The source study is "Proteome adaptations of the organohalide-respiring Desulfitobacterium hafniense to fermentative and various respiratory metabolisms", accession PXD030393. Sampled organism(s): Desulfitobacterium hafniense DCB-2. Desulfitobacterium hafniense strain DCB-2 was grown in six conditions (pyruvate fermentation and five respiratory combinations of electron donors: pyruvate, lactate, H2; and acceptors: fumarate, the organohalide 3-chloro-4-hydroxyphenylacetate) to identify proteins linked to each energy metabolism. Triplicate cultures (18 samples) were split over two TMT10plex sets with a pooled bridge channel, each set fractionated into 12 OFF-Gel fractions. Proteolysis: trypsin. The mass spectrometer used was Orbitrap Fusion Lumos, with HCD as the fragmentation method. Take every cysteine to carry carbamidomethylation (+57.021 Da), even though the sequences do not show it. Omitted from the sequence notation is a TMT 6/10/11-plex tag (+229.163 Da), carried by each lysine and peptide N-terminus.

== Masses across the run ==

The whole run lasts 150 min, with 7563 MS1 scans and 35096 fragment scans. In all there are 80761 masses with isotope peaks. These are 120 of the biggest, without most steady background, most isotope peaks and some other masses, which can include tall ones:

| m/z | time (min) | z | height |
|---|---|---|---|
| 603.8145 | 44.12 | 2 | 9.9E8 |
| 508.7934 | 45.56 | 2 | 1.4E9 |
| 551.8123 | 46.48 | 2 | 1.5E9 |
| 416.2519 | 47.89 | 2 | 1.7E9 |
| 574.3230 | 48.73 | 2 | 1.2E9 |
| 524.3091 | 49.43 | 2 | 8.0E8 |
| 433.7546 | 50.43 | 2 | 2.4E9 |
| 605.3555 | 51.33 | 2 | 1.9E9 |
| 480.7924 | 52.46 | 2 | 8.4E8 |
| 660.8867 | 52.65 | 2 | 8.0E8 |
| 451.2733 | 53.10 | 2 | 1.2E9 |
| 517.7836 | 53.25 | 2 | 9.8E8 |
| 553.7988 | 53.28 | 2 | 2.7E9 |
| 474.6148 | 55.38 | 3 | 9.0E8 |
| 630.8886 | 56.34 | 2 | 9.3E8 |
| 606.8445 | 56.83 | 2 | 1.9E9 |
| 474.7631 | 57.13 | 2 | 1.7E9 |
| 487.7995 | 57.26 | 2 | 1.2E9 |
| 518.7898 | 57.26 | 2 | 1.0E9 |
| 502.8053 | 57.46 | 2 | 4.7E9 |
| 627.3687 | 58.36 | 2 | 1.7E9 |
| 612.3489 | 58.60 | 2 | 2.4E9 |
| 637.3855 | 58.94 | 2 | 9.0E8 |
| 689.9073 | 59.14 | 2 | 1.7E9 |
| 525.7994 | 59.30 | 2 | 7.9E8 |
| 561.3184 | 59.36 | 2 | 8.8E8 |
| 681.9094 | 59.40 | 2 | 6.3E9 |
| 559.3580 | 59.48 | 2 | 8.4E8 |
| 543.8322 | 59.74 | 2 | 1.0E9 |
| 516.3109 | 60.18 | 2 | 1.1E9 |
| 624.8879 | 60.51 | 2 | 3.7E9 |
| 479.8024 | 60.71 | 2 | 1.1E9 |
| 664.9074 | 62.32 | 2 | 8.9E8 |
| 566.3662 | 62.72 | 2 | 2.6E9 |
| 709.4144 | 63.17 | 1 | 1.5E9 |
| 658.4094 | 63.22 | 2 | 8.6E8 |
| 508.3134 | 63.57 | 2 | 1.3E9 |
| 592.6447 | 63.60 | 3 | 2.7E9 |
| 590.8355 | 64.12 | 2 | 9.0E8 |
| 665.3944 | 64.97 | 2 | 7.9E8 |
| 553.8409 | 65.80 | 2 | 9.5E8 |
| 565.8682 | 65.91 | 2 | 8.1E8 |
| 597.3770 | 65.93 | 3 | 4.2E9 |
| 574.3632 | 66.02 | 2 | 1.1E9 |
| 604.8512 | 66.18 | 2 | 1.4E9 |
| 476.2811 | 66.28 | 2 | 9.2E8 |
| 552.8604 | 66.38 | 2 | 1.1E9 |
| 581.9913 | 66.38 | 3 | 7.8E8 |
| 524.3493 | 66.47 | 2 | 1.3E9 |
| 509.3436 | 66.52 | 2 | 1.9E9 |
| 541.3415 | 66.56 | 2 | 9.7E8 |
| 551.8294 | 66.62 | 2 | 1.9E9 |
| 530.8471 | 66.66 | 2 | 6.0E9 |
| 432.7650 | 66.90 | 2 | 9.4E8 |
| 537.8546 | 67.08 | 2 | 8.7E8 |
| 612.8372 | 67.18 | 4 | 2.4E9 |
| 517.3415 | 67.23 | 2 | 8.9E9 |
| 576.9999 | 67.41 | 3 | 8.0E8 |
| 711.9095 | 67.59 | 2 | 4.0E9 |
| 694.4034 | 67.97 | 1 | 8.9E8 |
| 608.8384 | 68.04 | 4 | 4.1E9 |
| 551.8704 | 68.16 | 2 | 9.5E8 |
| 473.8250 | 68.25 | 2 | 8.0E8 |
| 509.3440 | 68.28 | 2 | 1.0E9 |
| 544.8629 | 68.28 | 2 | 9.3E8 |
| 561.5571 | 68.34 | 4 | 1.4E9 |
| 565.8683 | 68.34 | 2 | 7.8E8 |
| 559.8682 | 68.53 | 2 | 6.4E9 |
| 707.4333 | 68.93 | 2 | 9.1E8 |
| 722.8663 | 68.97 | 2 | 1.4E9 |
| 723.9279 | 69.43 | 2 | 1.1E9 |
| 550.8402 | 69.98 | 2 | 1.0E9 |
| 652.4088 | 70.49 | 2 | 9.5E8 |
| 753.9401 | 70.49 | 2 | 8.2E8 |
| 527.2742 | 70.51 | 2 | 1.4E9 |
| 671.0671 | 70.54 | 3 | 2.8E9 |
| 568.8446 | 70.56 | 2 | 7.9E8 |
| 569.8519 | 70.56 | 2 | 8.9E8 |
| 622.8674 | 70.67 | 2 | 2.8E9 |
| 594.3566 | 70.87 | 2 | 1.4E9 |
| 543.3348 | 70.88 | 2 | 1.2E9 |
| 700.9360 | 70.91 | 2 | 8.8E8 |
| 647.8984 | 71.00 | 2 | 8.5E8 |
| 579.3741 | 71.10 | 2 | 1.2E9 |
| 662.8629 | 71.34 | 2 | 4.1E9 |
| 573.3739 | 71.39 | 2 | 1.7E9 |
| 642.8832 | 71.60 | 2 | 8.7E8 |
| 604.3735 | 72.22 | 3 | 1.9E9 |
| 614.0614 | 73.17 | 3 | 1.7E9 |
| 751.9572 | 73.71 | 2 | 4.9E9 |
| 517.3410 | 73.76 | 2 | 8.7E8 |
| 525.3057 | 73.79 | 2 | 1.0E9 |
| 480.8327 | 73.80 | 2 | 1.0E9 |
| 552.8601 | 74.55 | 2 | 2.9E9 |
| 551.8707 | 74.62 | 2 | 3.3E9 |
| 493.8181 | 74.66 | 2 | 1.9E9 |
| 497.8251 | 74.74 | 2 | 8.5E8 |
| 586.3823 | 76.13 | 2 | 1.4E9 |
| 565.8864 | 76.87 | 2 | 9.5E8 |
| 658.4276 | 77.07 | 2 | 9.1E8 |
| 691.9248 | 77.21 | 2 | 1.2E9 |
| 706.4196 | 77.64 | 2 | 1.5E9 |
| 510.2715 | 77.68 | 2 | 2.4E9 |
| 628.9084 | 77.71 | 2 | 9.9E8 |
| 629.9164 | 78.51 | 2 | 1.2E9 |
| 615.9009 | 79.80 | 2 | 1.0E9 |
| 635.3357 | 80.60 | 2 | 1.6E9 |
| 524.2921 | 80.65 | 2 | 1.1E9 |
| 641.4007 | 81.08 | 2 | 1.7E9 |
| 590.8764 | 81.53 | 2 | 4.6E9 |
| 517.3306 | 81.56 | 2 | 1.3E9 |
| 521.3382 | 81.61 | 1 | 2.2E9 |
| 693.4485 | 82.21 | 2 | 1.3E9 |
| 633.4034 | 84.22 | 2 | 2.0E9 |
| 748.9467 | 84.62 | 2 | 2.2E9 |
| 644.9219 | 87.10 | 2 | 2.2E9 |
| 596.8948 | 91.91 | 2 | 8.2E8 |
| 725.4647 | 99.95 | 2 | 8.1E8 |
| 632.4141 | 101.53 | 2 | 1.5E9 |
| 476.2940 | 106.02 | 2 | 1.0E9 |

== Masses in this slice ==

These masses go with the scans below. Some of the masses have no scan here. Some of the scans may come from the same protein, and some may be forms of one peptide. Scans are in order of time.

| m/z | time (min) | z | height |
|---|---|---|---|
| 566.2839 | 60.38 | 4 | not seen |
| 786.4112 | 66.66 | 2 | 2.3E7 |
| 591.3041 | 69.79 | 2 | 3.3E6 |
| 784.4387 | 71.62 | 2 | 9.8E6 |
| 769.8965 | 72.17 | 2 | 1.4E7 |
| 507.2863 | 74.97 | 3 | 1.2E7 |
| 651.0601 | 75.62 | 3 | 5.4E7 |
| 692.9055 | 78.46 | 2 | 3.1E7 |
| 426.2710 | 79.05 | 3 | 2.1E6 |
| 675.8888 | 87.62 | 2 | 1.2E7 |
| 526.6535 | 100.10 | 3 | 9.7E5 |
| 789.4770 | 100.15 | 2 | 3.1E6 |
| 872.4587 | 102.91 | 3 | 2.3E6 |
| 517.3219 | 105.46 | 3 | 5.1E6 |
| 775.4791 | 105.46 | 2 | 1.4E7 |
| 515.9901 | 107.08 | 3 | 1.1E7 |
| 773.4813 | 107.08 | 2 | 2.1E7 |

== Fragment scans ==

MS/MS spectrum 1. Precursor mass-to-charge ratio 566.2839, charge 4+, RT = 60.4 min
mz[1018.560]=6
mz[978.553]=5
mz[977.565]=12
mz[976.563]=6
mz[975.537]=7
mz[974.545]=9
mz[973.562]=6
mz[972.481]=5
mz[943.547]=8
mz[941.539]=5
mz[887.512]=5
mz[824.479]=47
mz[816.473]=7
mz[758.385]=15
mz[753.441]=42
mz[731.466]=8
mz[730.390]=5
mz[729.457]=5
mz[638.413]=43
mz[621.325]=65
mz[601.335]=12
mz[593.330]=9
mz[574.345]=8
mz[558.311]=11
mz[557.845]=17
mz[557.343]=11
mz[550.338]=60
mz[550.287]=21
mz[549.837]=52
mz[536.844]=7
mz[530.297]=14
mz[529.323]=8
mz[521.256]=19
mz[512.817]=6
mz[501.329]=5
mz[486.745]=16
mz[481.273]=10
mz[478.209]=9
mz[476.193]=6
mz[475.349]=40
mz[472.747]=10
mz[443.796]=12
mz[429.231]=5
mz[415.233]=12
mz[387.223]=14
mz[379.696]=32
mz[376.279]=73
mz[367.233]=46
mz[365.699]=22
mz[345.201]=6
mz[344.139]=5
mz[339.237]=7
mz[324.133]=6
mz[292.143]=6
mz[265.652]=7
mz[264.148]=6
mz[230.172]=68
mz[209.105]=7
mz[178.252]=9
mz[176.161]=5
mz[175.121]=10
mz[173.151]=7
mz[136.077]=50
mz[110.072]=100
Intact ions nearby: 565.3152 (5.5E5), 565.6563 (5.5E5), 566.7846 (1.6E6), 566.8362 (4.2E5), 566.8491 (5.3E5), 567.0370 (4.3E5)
Sequences that fit: unknown

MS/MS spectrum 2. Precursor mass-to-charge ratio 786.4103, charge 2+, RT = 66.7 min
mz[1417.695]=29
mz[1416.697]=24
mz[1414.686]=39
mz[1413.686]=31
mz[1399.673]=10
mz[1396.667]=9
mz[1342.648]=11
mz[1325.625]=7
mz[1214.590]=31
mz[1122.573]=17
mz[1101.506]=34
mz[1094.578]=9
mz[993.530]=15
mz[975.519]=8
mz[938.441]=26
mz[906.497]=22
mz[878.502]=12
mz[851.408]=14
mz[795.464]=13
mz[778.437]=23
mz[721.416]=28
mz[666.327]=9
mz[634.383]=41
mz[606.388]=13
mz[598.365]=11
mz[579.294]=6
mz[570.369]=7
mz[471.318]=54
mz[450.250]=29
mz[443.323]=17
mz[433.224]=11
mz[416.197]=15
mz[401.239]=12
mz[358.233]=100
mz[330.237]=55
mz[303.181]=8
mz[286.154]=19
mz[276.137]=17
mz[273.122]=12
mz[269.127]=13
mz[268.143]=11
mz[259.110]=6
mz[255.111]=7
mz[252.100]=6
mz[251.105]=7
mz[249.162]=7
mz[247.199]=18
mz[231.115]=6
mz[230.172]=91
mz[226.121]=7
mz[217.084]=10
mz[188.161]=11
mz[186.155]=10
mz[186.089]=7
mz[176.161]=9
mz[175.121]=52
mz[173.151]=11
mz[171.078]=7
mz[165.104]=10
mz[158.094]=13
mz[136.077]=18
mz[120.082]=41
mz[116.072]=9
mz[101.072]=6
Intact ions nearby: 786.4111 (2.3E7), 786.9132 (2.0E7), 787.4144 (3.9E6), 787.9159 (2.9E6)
Sequences that fit:
1) QLYSGQSEFQR [confident]
From: Polyamine aminopropyltransferase (speE, B8FZG7)
Annotated peaks:
101.072 → imm. Q
120.082 → imm. F
136.077 → imm. Y
158.094 → y_1-17
175.121 → y_1
186.089 → int GQ
217.084 → int SE
230.172 → cleaved tag
251.105 → int YS
255.111 → int SGQ-18
273.122 → int SGQ
276.137 → int FQ
286.154 → y_2-17
303.181 → y_2
330.237 → a_1
358.233 → b_1
433.224 → y_3-17
443.323 → a_2
450.250 → y_3
471.318 → b_2
579.294 → y_4
606.388 → a_3
634.383 → b_3
666.327 → y_5
721.416 → b_4
778.437 → b_5
851.408 → y_7
878.502 → a_6
906.497 → b_6
938.441 → y_8
975.519 → b_7-18
993.530 → b_7
1094.578 → a_8
1101.506 → y_9
1122.573 → b_8
1214.590 → y_10

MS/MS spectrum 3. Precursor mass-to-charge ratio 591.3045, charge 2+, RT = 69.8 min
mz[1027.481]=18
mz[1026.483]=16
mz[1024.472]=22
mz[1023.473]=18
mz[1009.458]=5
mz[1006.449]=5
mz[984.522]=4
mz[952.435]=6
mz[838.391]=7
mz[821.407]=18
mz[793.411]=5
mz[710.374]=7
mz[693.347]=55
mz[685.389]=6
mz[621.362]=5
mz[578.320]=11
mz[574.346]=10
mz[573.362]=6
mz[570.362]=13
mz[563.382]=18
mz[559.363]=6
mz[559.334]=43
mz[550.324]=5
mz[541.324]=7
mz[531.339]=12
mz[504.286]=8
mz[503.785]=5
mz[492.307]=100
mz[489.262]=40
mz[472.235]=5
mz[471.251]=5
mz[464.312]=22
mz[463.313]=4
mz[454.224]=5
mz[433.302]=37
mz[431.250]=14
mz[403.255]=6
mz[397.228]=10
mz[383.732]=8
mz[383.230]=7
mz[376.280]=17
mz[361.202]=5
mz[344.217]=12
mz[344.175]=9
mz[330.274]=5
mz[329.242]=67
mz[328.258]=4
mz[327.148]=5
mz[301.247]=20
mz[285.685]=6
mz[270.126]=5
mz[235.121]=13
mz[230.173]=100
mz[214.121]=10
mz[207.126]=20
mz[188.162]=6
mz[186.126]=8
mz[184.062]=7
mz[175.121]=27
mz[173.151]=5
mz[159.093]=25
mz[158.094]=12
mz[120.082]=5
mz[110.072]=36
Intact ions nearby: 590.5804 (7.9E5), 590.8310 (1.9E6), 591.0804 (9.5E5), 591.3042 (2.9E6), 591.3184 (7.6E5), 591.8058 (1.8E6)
Sequences that fit:
1) NSFDQWR [confident]
From: Carboxynorspermidine decarboxylase (Dhaf_1556, B8FP81)
Annotated peaks:
120.082 → imm. F
158.094 → y_1-17
159.093 → imm. W
175.121 → y_1
230.173 → cleaved tag
344.175 → y_2-17
344.217 → b_1
361.202 → y_2
403.255 → a_2
431.250 → b_2
471.251 → y_3-18
472.235 → y_3-17
489.262 → y_3
550.324 → a_3
578.320 → b_3
693.347 → b_4
793.411 → a_5
821.407 → b_5
838.391 → y_6

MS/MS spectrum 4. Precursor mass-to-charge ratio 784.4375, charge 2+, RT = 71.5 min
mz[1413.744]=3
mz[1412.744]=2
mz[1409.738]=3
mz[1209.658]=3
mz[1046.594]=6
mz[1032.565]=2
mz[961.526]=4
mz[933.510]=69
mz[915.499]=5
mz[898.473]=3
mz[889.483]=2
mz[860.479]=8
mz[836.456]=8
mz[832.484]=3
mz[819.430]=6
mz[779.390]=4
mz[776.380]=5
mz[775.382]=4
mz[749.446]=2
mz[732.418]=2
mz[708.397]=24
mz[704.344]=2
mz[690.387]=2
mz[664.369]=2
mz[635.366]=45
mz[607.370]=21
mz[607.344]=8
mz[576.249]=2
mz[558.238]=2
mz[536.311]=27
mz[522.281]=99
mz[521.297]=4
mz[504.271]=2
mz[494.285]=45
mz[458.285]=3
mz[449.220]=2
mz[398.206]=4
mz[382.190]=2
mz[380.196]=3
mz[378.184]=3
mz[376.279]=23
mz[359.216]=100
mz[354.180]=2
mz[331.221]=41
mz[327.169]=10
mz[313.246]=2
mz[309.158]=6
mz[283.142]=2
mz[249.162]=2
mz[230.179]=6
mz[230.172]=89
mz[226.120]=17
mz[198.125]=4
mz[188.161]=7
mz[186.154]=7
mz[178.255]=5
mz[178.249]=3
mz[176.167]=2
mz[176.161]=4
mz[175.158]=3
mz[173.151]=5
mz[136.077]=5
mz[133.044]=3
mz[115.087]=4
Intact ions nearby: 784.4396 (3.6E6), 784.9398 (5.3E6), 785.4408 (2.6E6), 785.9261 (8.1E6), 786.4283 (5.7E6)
Sequences that fit:
1) EYLPQTACK [confident]
From: Polyamine aminopropyltransferase (speE, B8FZG7)
Annotated peaks:
133.044 → imm. C(cam)
136.077 → imm. Y
198.125 → int PQ-28
226.120 → int PQ
230.172 → cleaved tag
309.158 → int PQT-18
327.169 → int PQT
331.221 → a_1
359.216 → b_1
376.279 → y_1
398.206 → int PQTA
494.285 → a_2
504.271 → b_2-18
522.281 → b_2
536.311 → y_2
558.238 → int PQTAC
607.344 → y_3
607.370 → a_3
635.366 → b_3
690.387 → y_4-18
708.397 → y_4
732.418 → b_4
819.430 → y_5-17
832.484 → a_5
836.456 → y_5
860.479 → b_5
915.499 → y_6-18
933.510 → y_6
961.526 → b_6
1032.565 → b_7
1046.594 → y_7
1209.658 → y_8

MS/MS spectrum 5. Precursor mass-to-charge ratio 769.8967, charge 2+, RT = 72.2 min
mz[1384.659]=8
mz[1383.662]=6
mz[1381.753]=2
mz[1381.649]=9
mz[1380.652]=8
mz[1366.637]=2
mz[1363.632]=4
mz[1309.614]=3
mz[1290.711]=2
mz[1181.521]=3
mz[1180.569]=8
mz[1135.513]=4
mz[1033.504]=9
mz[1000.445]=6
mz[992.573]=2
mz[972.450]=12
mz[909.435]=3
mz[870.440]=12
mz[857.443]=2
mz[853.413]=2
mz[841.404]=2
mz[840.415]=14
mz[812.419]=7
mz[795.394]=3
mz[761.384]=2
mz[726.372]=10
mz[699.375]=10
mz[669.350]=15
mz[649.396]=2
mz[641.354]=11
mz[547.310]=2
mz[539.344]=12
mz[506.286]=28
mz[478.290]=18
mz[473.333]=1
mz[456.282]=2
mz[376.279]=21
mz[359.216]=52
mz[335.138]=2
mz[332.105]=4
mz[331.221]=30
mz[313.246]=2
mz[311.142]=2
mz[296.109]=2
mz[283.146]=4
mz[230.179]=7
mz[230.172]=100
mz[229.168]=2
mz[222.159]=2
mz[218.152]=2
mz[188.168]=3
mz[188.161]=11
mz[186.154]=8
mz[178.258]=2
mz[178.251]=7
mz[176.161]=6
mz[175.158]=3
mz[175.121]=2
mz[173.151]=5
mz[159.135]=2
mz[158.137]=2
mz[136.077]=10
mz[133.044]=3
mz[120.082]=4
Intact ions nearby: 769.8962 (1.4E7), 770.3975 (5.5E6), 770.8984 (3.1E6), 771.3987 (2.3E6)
Sequences that fit:
1) EFYGNCYK [confident]
From: Polyamine aminopropyltransferase (speE, B8FZG7)
Annotated peaks:
120.082 → imm. F
133.044 → imm. C(cam)
136.077 → imm. Y
230.172 → cleaved tag
283.146 → int FY-28
311.142 → int FY
331.221 → a_1
332.105 → int GNC
335.138 → int YGN
359.216 → b_1
376.279 → y_1
478.290 → a_2
506.286 → b_2
539.344 → y_2
641.354 → a_3
669.350 → b_3
699.375 → y_3
726.372 → b_4
761.384 → prec-17^2+
812.419 → a_5
840.415 → b_5
853.413 → y_5-17
870.440 → y_5
972.450 → a_6
1000.445 → b_6
1033.504 → y_6
1180.569 → y_7

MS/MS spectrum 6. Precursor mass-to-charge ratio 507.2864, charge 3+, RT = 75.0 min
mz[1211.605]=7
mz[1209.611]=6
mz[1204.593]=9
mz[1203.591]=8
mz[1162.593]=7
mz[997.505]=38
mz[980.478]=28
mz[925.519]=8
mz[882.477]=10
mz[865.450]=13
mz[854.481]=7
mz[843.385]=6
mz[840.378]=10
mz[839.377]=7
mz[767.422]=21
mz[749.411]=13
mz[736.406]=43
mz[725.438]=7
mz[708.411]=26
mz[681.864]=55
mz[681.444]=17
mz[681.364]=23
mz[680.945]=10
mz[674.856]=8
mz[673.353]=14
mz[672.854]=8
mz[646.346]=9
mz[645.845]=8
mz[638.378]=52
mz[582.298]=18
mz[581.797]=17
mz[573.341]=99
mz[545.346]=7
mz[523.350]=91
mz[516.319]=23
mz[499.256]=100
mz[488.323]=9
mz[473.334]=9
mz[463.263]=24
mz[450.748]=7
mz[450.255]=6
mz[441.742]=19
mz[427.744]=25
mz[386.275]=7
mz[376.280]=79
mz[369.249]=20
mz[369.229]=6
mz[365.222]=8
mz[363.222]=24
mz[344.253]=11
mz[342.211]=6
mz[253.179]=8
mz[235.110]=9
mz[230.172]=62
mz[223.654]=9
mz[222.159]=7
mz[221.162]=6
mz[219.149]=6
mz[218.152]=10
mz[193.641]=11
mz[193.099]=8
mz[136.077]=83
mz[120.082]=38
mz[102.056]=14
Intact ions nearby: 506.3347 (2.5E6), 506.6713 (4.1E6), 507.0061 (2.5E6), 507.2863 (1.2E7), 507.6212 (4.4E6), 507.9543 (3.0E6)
Sequences that fit:
1) RFGYEDFK [confident]
From: Carboxynorspermidine decarboxylase (Dhaf_1556, B8FP81)
Annotated peaks:
102.056 → imm. E
120.082 → imm. F
136.077 → imm. Y
193.641 → b_1^2+
230.172 → cleaved tag
376.280 → y_1
386.275 → b_1
441.742 → b_5^2+
499.256 → b_6^2+
516.319 → b_2-17
523.350 → y_2
573.341 → b_3-17
638.378 → y_3
736.406 → b_4-17
749.411 → y_4-18
767.422 → y_4
854.481 → a_5
865.450 → b_5-17
882.477 → b_5
980.478 → b_6-17
997.505 → b_6

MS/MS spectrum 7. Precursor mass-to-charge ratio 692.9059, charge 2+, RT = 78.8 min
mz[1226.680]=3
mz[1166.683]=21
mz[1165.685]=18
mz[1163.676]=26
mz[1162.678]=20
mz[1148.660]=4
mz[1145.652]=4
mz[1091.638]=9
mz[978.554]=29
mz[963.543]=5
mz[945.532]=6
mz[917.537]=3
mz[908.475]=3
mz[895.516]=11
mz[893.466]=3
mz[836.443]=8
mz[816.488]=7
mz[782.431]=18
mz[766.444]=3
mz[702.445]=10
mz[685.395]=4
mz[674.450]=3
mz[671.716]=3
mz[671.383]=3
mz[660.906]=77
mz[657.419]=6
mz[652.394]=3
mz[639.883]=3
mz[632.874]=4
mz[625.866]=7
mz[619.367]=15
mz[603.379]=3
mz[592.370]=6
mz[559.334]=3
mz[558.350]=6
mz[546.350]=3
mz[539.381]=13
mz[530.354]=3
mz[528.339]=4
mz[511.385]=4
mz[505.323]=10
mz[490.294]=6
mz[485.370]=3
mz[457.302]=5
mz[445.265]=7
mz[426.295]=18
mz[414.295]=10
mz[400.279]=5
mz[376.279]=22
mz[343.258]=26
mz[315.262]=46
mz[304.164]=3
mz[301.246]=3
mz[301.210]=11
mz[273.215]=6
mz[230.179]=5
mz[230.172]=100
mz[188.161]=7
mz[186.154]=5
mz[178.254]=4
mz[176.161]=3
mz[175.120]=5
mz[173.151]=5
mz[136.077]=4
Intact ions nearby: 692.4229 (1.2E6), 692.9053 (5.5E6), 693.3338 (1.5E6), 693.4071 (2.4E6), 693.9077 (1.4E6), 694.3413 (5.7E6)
Sequences that fit:
1) IM[Oxidation]LYNEK [confident]
From: Carboxynorspermidine decarboxylase (Dhaf_1556, B8FP81)
Annotated peaks:
136.077 → imm. Y
230.172 → cleaved tag
315.262 → a_1
343.258 → b_1
376.279 → y_1
426.295 → b_2-64
490.294 → b_2
505.323 → y_2
539.381 → b_3-64
603.379 → b_3
619.367 → y_3
660.906 → prec-64^2+
702.445 → b_4-64
766.444 → b_4
782.431 → y_4
816.488 → b_5-64
895.516 → y_5
945.532 → b_6-64
978.554 → y_6-64

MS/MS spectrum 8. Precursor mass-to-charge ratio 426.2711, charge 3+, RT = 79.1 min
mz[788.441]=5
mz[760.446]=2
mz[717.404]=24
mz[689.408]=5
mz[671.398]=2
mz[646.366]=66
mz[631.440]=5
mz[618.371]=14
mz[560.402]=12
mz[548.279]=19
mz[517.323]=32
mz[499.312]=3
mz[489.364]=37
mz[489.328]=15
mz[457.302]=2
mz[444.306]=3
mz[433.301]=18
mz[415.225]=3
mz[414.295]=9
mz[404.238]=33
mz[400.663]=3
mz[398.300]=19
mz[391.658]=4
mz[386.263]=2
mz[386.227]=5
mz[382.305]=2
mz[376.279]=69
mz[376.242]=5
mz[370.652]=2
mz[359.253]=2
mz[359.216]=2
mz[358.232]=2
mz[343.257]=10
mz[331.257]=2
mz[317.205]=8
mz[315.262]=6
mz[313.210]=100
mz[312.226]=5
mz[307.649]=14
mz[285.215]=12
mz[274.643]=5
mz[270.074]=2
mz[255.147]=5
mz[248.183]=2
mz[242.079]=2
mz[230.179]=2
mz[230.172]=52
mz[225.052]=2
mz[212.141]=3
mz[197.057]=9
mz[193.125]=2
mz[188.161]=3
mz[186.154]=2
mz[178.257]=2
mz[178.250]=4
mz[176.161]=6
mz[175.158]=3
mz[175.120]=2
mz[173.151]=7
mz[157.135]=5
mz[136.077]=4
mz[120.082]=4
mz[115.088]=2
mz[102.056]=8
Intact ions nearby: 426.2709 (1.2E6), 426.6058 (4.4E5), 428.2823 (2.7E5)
Sequences that fit:
1) SSLEAALK [confident]
From: Outer membrane efflux protein (Dhaf_4479, B8FWI2)
Annotated peaks:
102.056 → imm. E
230.172 → cleaved tag
317.205 → b_1
359.253 → y_1-17
376.242 → a_2
376.279 → y_1
386.227 → b_2-18
404.238 → b_2
489.328 → a_3
489.364 → y_2
499.312 → b_3-18
517.323 → b_3
560.402 → y_3
618.371 → a_4
631.440 → y_4
646.366 → b_4
689.408 → a_5
717.404 → b_5
760.446 → a_6
788.441 → b_6

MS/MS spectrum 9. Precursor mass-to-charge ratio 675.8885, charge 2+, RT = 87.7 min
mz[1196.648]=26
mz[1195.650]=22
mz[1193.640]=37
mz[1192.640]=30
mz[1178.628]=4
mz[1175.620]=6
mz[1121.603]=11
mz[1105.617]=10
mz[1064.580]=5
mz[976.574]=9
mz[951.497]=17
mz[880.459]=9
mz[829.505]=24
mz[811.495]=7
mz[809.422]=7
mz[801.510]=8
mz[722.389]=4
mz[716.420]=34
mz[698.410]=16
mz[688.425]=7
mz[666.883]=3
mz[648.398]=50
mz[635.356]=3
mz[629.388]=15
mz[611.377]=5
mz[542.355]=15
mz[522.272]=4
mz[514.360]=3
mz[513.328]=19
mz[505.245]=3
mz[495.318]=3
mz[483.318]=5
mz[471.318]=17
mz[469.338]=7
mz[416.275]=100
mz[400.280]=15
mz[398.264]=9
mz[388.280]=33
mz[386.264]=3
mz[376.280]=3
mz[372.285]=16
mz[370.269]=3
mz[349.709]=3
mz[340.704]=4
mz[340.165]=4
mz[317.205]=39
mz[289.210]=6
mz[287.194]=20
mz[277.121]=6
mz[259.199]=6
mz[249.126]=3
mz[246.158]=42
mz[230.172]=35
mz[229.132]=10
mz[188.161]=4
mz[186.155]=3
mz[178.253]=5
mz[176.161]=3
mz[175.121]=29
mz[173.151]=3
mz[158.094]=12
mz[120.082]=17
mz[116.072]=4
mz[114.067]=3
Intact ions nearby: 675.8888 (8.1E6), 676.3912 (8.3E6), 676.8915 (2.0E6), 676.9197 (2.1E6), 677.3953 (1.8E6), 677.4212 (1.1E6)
Sequences that fit:
1) GIAASSLFEAR [confident]
From: Carboxynorspermidine decarboxylase (Dhaf_1556, B8FP81)
Annotated peaks:
120.082 → imm. F
158.094 → y_1-17
175.121 → y_1
229.132 → y_2-17
230.172 → cleaved tag
246.158 → y_2
249.126 → int FE-28
259.199 → a_1
277.121 → int FE
287.194 → b_1
372.285 → a_2
400.280 → b_2
471.318 → b_3
505.245 → y_4-17
514.360 → a_4
522.272 → y_4
542.355 → b_4
611.377 → b_5-18
629.388 → b_5
635.356 → y_5
666.883 → prec-18^2+
688.425 → a_6
698.410 → b_6-18
716.420 → b_6
722.389 → y_6
801.510 → a_7
809.422 → y_7
811.495 → b_7-18
829.505 → b_7
880.459 → y_8
951.497 → y_9
976.574 → b_8
1064.580 → y_10
1105.617 → b_9

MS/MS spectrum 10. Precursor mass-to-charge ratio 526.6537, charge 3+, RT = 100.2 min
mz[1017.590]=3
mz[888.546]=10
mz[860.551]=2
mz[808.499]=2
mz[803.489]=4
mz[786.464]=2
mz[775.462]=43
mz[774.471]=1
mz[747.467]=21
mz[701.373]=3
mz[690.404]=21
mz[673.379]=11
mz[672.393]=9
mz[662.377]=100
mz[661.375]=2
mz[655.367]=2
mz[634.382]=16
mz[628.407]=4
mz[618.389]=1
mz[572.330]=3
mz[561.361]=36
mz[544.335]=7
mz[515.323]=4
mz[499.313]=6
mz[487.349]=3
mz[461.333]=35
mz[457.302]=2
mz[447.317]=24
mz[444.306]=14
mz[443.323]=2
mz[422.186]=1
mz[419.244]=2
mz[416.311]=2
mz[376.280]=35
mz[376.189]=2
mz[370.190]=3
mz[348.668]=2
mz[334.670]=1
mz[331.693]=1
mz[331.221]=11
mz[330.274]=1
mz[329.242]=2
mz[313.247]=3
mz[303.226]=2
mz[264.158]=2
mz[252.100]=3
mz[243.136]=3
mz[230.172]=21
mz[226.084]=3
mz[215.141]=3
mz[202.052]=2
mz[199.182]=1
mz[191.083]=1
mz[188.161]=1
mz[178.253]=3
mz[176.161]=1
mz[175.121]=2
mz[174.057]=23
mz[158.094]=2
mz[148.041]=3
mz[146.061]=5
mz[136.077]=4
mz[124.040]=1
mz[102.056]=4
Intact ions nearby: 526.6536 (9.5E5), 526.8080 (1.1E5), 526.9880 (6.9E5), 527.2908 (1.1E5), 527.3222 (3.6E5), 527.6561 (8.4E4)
Sequences that fit:
1) TLW[Dioxidation]ILENAK [fairly confident]
From: Outer membrane efflux protein (Dhaf_4479, B8FWI2)
Annotated peaks:
102.056 → imm. E
215.141 → int LE-28
230.172 → cleaved tag
243.136 → int LE
303.226 → a_1
331.221 → b_1
376.280 → y_1
416.311 → a_2
444.306 → b_2
447.317 → y_2
544.335 → y_3-17
561.361 → y_3
634.382 → a_3
662.377 → b_3
672.393 → y_4-18
673.379 → y_4-17
690.404 → y_4
747.467 → a_4
775.462 → b_4
786.464 → y_5-17
803.489 → y_5
860.551 → a_5
888.546 → b_5
1017.590 → b_6

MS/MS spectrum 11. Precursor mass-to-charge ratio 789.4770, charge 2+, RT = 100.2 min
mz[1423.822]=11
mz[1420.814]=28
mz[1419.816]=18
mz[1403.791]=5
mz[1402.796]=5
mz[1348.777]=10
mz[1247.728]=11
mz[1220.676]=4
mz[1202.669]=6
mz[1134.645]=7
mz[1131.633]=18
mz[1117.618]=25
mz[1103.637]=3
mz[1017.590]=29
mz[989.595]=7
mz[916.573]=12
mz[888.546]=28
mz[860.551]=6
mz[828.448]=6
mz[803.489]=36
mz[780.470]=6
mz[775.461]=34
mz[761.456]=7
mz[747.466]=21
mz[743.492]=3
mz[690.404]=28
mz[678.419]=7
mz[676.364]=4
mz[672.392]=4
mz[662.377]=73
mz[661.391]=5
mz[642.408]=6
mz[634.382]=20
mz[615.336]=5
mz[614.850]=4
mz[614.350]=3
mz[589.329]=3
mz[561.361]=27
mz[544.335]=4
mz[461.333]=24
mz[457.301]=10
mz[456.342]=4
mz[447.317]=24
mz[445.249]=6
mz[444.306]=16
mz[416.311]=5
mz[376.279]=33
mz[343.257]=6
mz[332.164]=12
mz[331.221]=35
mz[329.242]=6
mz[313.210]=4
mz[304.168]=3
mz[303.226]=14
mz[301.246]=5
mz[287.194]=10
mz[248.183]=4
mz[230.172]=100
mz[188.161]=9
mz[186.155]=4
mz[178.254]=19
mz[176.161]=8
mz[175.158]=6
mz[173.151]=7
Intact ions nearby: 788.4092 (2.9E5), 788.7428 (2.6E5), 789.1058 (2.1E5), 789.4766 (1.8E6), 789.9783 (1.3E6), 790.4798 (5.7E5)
The same neutral mass as scan 10, at another charge and at about the same time. The peaks in common include scan 10's b_4, b_5, b_6, y_1, y_2, y_3, y_4 and y_5.
Sequences that fit:
1) TLW[Dioxidation]ILENAK [fairly confident]
From: Outer membrane efflux protein (Dhaf_4479, B8FWI2)
Annotated peaks:
230.172 → cleaved tag
303.226 → a_1
304.168 → int LW[Dioxidation]-28
331.221 → b_1
332.164 → int LW[Dioxidation]
376.279 → y_1
416.311 → a_2
444.306 → b_2
445.249 → int LW[Dioxidation]I
447.317 → y_2
544.335 → y_3-17
561.361 → y_3
634.382 → a_3
662.377 → b_3
672.392 → y_4-18
690.404 → y_4
747.466 → a_4
775.461 → b_4
780.470 → prec-18^2+
803.489 → y_5
860.551 → a_5
888.546 → b_5
916.573 → y_6
989.595 → a_6
1017.590 → b_6
1103.637 → a_7
1117.618 → y_7-17
1131.633 → b_7
1134.645 → y_7
1202.669 → b_8
1247.728 → y_8

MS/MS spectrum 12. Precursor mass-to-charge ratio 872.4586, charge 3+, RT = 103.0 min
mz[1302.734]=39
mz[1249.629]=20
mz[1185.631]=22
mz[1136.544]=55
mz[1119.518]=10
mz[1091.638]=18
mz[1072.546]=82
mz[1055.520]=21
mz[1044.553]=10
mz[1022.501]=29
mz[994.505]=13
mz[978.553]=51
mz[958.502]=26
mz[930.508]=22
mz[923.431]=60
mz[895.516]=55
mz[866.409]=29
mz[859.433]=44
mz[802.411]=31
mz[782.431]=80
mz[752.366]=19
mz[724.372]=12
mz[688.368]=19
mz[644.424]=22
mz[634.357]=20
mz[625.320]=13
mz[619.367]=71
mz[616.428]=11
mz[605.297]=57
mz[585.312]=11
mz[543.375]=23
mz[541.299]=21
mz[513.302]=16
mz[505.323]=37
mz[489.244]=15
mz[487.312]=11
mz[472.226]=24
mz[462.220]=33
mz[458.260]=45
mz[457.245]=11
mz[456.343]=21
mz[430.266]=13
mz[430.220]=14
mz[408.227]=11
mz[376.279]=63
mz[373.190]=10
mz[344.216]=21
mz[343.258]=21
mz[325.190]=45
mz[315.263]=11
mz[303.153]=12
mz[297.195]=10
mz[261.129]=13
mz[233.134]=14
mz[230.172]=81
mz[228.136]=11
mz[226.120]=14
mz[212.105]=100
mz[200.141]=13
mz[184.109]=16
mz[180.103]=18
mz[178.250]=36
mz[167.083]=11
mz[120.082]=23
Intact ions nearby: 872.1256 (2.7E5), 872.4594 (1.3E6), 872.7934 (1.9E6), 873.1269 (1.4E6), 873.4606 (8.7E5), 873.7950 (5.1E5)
Against scan 7, this peptide measures about 1230.56 Da heavier. Recurring here: scan 7's y_1, y_2, y_3, y_4 and y_5.
Sequences that fit:
1) NNM[Oxidation]FNGVNLPNIM[Oxidation]LYNEK [confident]
From: Carboxynorspermidine decarboxylase (Dhaf_1556, B8FP81)
Annotated peaks:
120.082 → imm. F
230.172 → cleaved tag
325.190 → int NLP
344.216 → b_1
376.279 → y_1
430.266 → a_2
458.260 → b_2
472.226 → int PNIM[Oxidation]
487.312 → y_2-18
505.323 → y_2
541.299 → b_3-64
585.312 → int PNIM[Oxidation]L
605.297 → b_3
619.367 → y_3
688.368 → b_4-64
724.372 → a_4
752.366 → b_4
782.431 → y_4
802.411 → b_5-64
859.433 → b_6-64
866.409 → b_5
895.516 → y_5
923.431 → b_6
958.502 → b_7-64
978.553 → y_6-64
994.505 → a_7
1022.501 → b_7
1072.546 → b_8-64
1091.638 → y_7-64
1119.518 → b_8-17
1136.544 → b_8
1185.631 → b_9-64
1249.629 → b_9
1302.734 → y_9-64

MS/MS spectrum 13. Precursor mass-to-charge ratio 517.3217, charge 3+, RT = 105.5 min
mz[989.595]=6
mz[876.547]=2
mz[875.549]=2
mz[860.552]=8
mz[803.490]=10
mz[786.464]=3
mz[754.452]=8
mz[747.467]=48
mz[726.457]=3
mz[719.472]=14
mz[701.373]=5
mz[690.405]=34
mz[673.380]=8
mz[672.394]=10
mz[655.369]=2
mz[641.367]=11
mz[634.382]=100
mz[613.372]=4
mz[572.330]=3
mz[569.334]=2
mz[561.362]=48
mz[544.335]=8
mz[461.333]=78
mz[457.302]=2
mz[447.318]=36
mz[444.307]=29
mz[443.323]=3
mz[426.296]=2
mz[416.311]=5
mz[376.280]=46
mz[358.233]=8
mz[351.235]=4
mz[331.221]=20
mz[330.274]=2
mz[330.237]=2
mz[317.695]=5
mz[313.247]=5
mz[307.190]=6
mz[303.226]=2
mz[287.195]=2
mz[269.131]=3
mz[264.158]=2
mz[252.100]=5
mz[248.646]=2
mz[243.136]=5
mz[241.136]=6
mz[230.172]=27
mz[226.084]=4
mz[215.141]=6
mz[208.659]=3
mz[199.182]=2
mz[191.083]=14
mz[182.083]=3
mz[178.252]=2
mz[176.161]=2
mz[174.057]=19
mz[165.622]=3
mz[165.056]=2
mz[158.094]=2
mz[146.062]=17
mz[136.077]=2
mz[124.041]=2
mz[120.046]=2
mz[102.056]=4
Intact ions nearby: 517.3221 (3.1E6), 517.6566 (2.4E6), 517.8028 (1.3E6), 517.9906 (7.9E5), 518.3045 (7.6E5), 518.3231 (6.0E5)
Relative to scan 10, this peptide measures about 28.00 Da lighter. Recurring here: that scan's b_1, b_2, y_1, y_2, y_3, y_4 and y_5. Moved by the same mass: that scan's b_3 to 634.382, b_4 to 747.467, b_5 to 860.552, b_6 to 989.595.
Sequences that fit:
1) TLW[Trp->Kynurenin]ILENAK [fairly confident]
From: Outer membrane efflux protein (Dhaf_4479, B8FWI2)
Annotated peaks:
102.056 → imm. E
215.141 → int LE-28
230.172 → cleaved tag
243.136 → int LE
303.226 → a_1
331.221 → b_1
376.280 → y_1
416.311 → a_2
426.296 → b_2-18
444.307 → b_2
447.318 → y_2
544.335 → y_3-17
561.362 → y_3
634.382 → b_3
672.394 → y_4-18
673.380 → y_4-17
690.405 → y_4
719.472 → a_4
747.467 → b_4
786.464 → y_5-17
803.490 → y_5
860.552 → b_5
989.595 → b_6

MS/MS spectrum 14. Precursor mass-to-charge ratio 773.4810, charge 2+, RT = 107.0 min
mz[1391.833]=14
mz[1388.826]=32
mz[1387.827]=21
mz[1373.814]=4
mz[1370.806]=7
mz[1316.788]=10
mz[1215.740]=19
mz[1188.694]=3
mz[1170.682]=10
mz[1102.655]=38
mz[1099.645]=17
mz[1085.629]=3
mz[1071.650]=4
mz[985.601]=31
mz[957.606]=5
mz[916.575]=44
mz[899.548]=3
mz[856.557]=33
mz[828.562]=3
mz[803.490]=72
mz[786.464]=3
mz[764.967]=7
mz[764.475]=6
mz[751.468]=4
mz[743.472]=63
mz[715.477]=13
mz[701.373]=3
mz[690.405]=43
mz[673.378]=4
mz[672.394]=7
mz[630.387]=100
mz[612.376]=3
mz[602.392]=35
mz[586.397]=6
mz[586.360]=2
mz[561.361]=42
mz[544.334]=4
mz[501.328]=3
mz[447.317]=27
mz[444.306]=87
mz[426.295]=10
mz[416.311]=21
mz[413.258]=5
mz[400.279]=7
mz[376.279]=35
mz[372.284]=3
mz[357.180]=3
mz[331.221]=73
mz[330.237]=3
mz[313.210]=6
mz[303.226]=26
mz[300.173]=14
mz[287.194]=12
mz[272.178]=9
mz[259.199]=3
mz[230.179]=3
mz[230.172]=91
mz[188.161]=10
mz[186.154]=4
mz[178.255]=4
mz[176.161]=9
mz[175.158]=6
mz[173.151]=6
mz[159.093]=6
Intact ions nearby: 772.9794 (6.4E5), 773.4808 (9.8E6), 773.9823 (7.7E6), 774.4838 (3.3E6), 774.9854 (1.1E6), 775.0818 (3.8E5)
Compared with scan 13, this peptide measures about 4.00 Da lighter. Shared peaks include scan 13's b_1, b_2, y_1, y_2, y_3, y_4 and y_5. Shifted by that mass: that scan's b_3 to 630.387, b_4 to 743.472, b_5 to 856.557, b_6 to 985.601.
Sequences that fit:
1) TLWILENAK [confident]
From: Outer membrane efflux protein (Dhaf_4479, B8FWI2)
Annotated peaks:
159.093 → imm. W
230.172 → cleaved tag
272.178 → int LW-28
300.173 → int LW
303.226 → a_1
331.221 → b_1
357.180 → int LEN
376.279 → y_1
413.258 → int LWI
416.311 → a_2
426.295 → b_2-18
444.306 → b_2
447.317 → y_2
544.334 → y_3-17
561.361 → y_3
602.392 → a_3
612.376 → b_3-18
630.387 → b_3
672.394 → y_4-18
673.378 → y_4-17
690.405 → y_4
715.477 → a_4
743.472 → b_4
764.475 → prec-18^2+
764.967 → prec-17^2+
786.464 → y_5-17
803.490 → y_5
828.562 → a_5
856.557 → b_5
899.548 → y_6-17
916.575 → y_6
957.606 → a_6
985.601 → b_6
1071.650 → a_7
1085.629 → y_7-17
1099.645 → b_7
1102.655 → y_7
1170.682 → b_8
1215.740 → y_8

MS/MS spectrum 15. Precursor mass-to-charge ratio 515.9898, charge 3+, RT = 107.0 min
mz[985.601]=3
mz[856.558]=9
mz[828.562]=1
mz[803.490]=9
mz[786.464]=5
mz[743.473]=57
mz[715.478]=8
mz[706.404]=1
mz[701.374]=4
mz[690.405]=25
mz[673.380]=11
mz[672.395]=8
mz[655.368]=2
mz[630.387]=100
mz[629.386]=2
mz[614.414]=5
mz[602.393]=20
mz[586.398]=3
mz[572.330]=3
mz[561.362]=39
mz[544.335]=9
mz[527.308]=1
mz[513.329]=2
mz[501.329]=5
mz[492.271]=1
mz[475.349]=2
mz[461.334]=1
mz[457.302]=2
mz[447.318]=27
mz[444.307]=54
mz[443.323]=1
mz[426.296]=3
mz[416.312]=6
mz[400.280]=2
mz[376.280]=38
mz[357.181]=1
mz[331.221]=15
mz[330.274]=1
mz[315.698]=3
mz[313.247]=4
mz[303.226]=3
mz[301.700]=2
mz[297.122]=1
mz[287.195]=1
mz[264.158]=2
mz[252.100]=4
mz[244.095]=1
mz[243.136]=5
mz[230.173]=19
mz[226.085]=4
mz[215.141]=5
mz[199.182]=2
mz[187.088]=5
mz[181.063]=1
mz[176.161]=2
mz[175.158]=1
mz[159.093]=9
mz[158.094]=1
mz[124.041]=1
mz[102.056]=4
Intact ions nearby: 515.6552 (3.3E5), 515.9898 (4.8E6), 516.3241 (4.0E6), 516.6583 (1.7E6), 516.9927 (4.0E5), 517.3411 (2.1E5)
Same neutral mass as scan 14, in a different charge state and at about the same time. Shared peaks include that scan's b_4, b_5, b_6, y_1, y_2, y_3, y_4 and y_5.
Sequences that fit:
1) TLWILENAK [confident]
From: Outer membrane efflux protein (Dhaf_4479, B8FWI2)
Annotated peaks:
102.056 → imm. E
159.093 → imm. W
215.141 → int LE-28
226.085 → int EN-18
230.173 → cleaved tag
243.136 → int LE
244.095 → int EN
303.226 → a_1
331.221 → b_1
357.181 → int LEN
376.280 → y_1
416.312 → a_2
426.296 → b_2-18
444.307 → b_2
447.318 → y_2
544.335 → y_3-17
561.362 → y_3
602.393 → a_3
630.387 → b_3
672.395 → y_4-18
673.380 → y_4-17
690.405 → y_4
715.478 → a_4
743.473 → b_4
786.464 → y_5-17
803.490 → y_5
828.562 → a_5
856.558 → b_5
985.601 → b_6

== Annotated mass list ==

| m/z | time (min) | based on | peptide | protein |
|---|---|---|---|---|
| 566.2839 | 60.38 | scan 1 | unlabelled | - |
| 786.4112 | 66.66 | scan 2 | QLYSGQSEFQR | speE |
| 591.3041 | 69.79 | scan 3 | NSFDQWR | Carboxynorspermidine decarboxylase (B8FP81) |
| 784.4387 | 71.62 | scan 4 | EYLPQTACK | speE |
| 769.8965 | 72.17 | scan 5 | EFYGNCYK | speE |
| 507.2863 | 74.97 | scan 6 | RFGYEDFK | Carboxynorspermidine decarboxylase (B8FP81) |
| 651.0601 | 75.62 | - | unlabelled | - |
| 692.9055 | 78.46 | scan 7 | IM[Oxidation]LYNEK | Carboxynorspermidine decarboxylase (B8FP81) |
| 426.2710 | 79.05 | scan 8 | SSLEAALK | Outer membrane efflux protein (B8FWI2) |
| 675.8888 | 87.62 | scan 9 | GIAASSLFEAR | Carboxynorspermidine decarboxylase (B8FP81) |
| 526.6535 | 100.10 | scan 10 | TLW[Dioxidation]ILENAK | Outer membrane efflux protein (B8FWI2) |
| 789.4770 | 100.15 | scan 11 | TLW[Dioxidation]ILENAK | Outer membrane efflux protein (B8FWI2) |
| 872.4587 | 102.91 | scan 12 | NNM[Oxidation]FNGVNLPNIM[Oxidation]LYNEK | Carboxynorspermidine decarboxylase (B8FP81) |
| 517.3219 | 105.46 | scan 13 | TLW[Trp->Kynurenin]ILENAK | Outer membrane efflux protein (B8FWI2) |
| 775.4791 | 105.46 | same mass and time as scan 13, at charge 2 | TLW[Trp->Kynurenin]ILENAK | Outer membrane efflux protein (B8FWI2) |
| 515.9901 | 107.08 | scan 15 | TLWILENAK | Outer membrane efflux protein (B8FWI2) |
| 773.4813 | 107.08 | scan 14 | TLWILENAK | Outer membrane efflux protein (B8FWI2) |

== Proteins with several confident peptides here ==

- Scans 2, 4 and 5: 3 peptides of Polyamine aminopropyltransferase (speE, B8FZG7). These scans cover residues 22-32, 117-125 and 170-177 of its 284 residues.
- Scans 3, 6, 7, 9 and 12: 5 peptides of Carboxynorspermidine decarboxylase (Dhaf_1556, B8FP81). These scans cover residues 58-68, 103-109, 340-357 and 365-372 of its 376 residues.
- Scans 8, 10, 11, 13, 14 and 15: 2 peptides of Outer membrane efflux protein (Dhaf_4479, B8FWI2). These scans cover residues 126-134 and 201-208 of its 395 residues.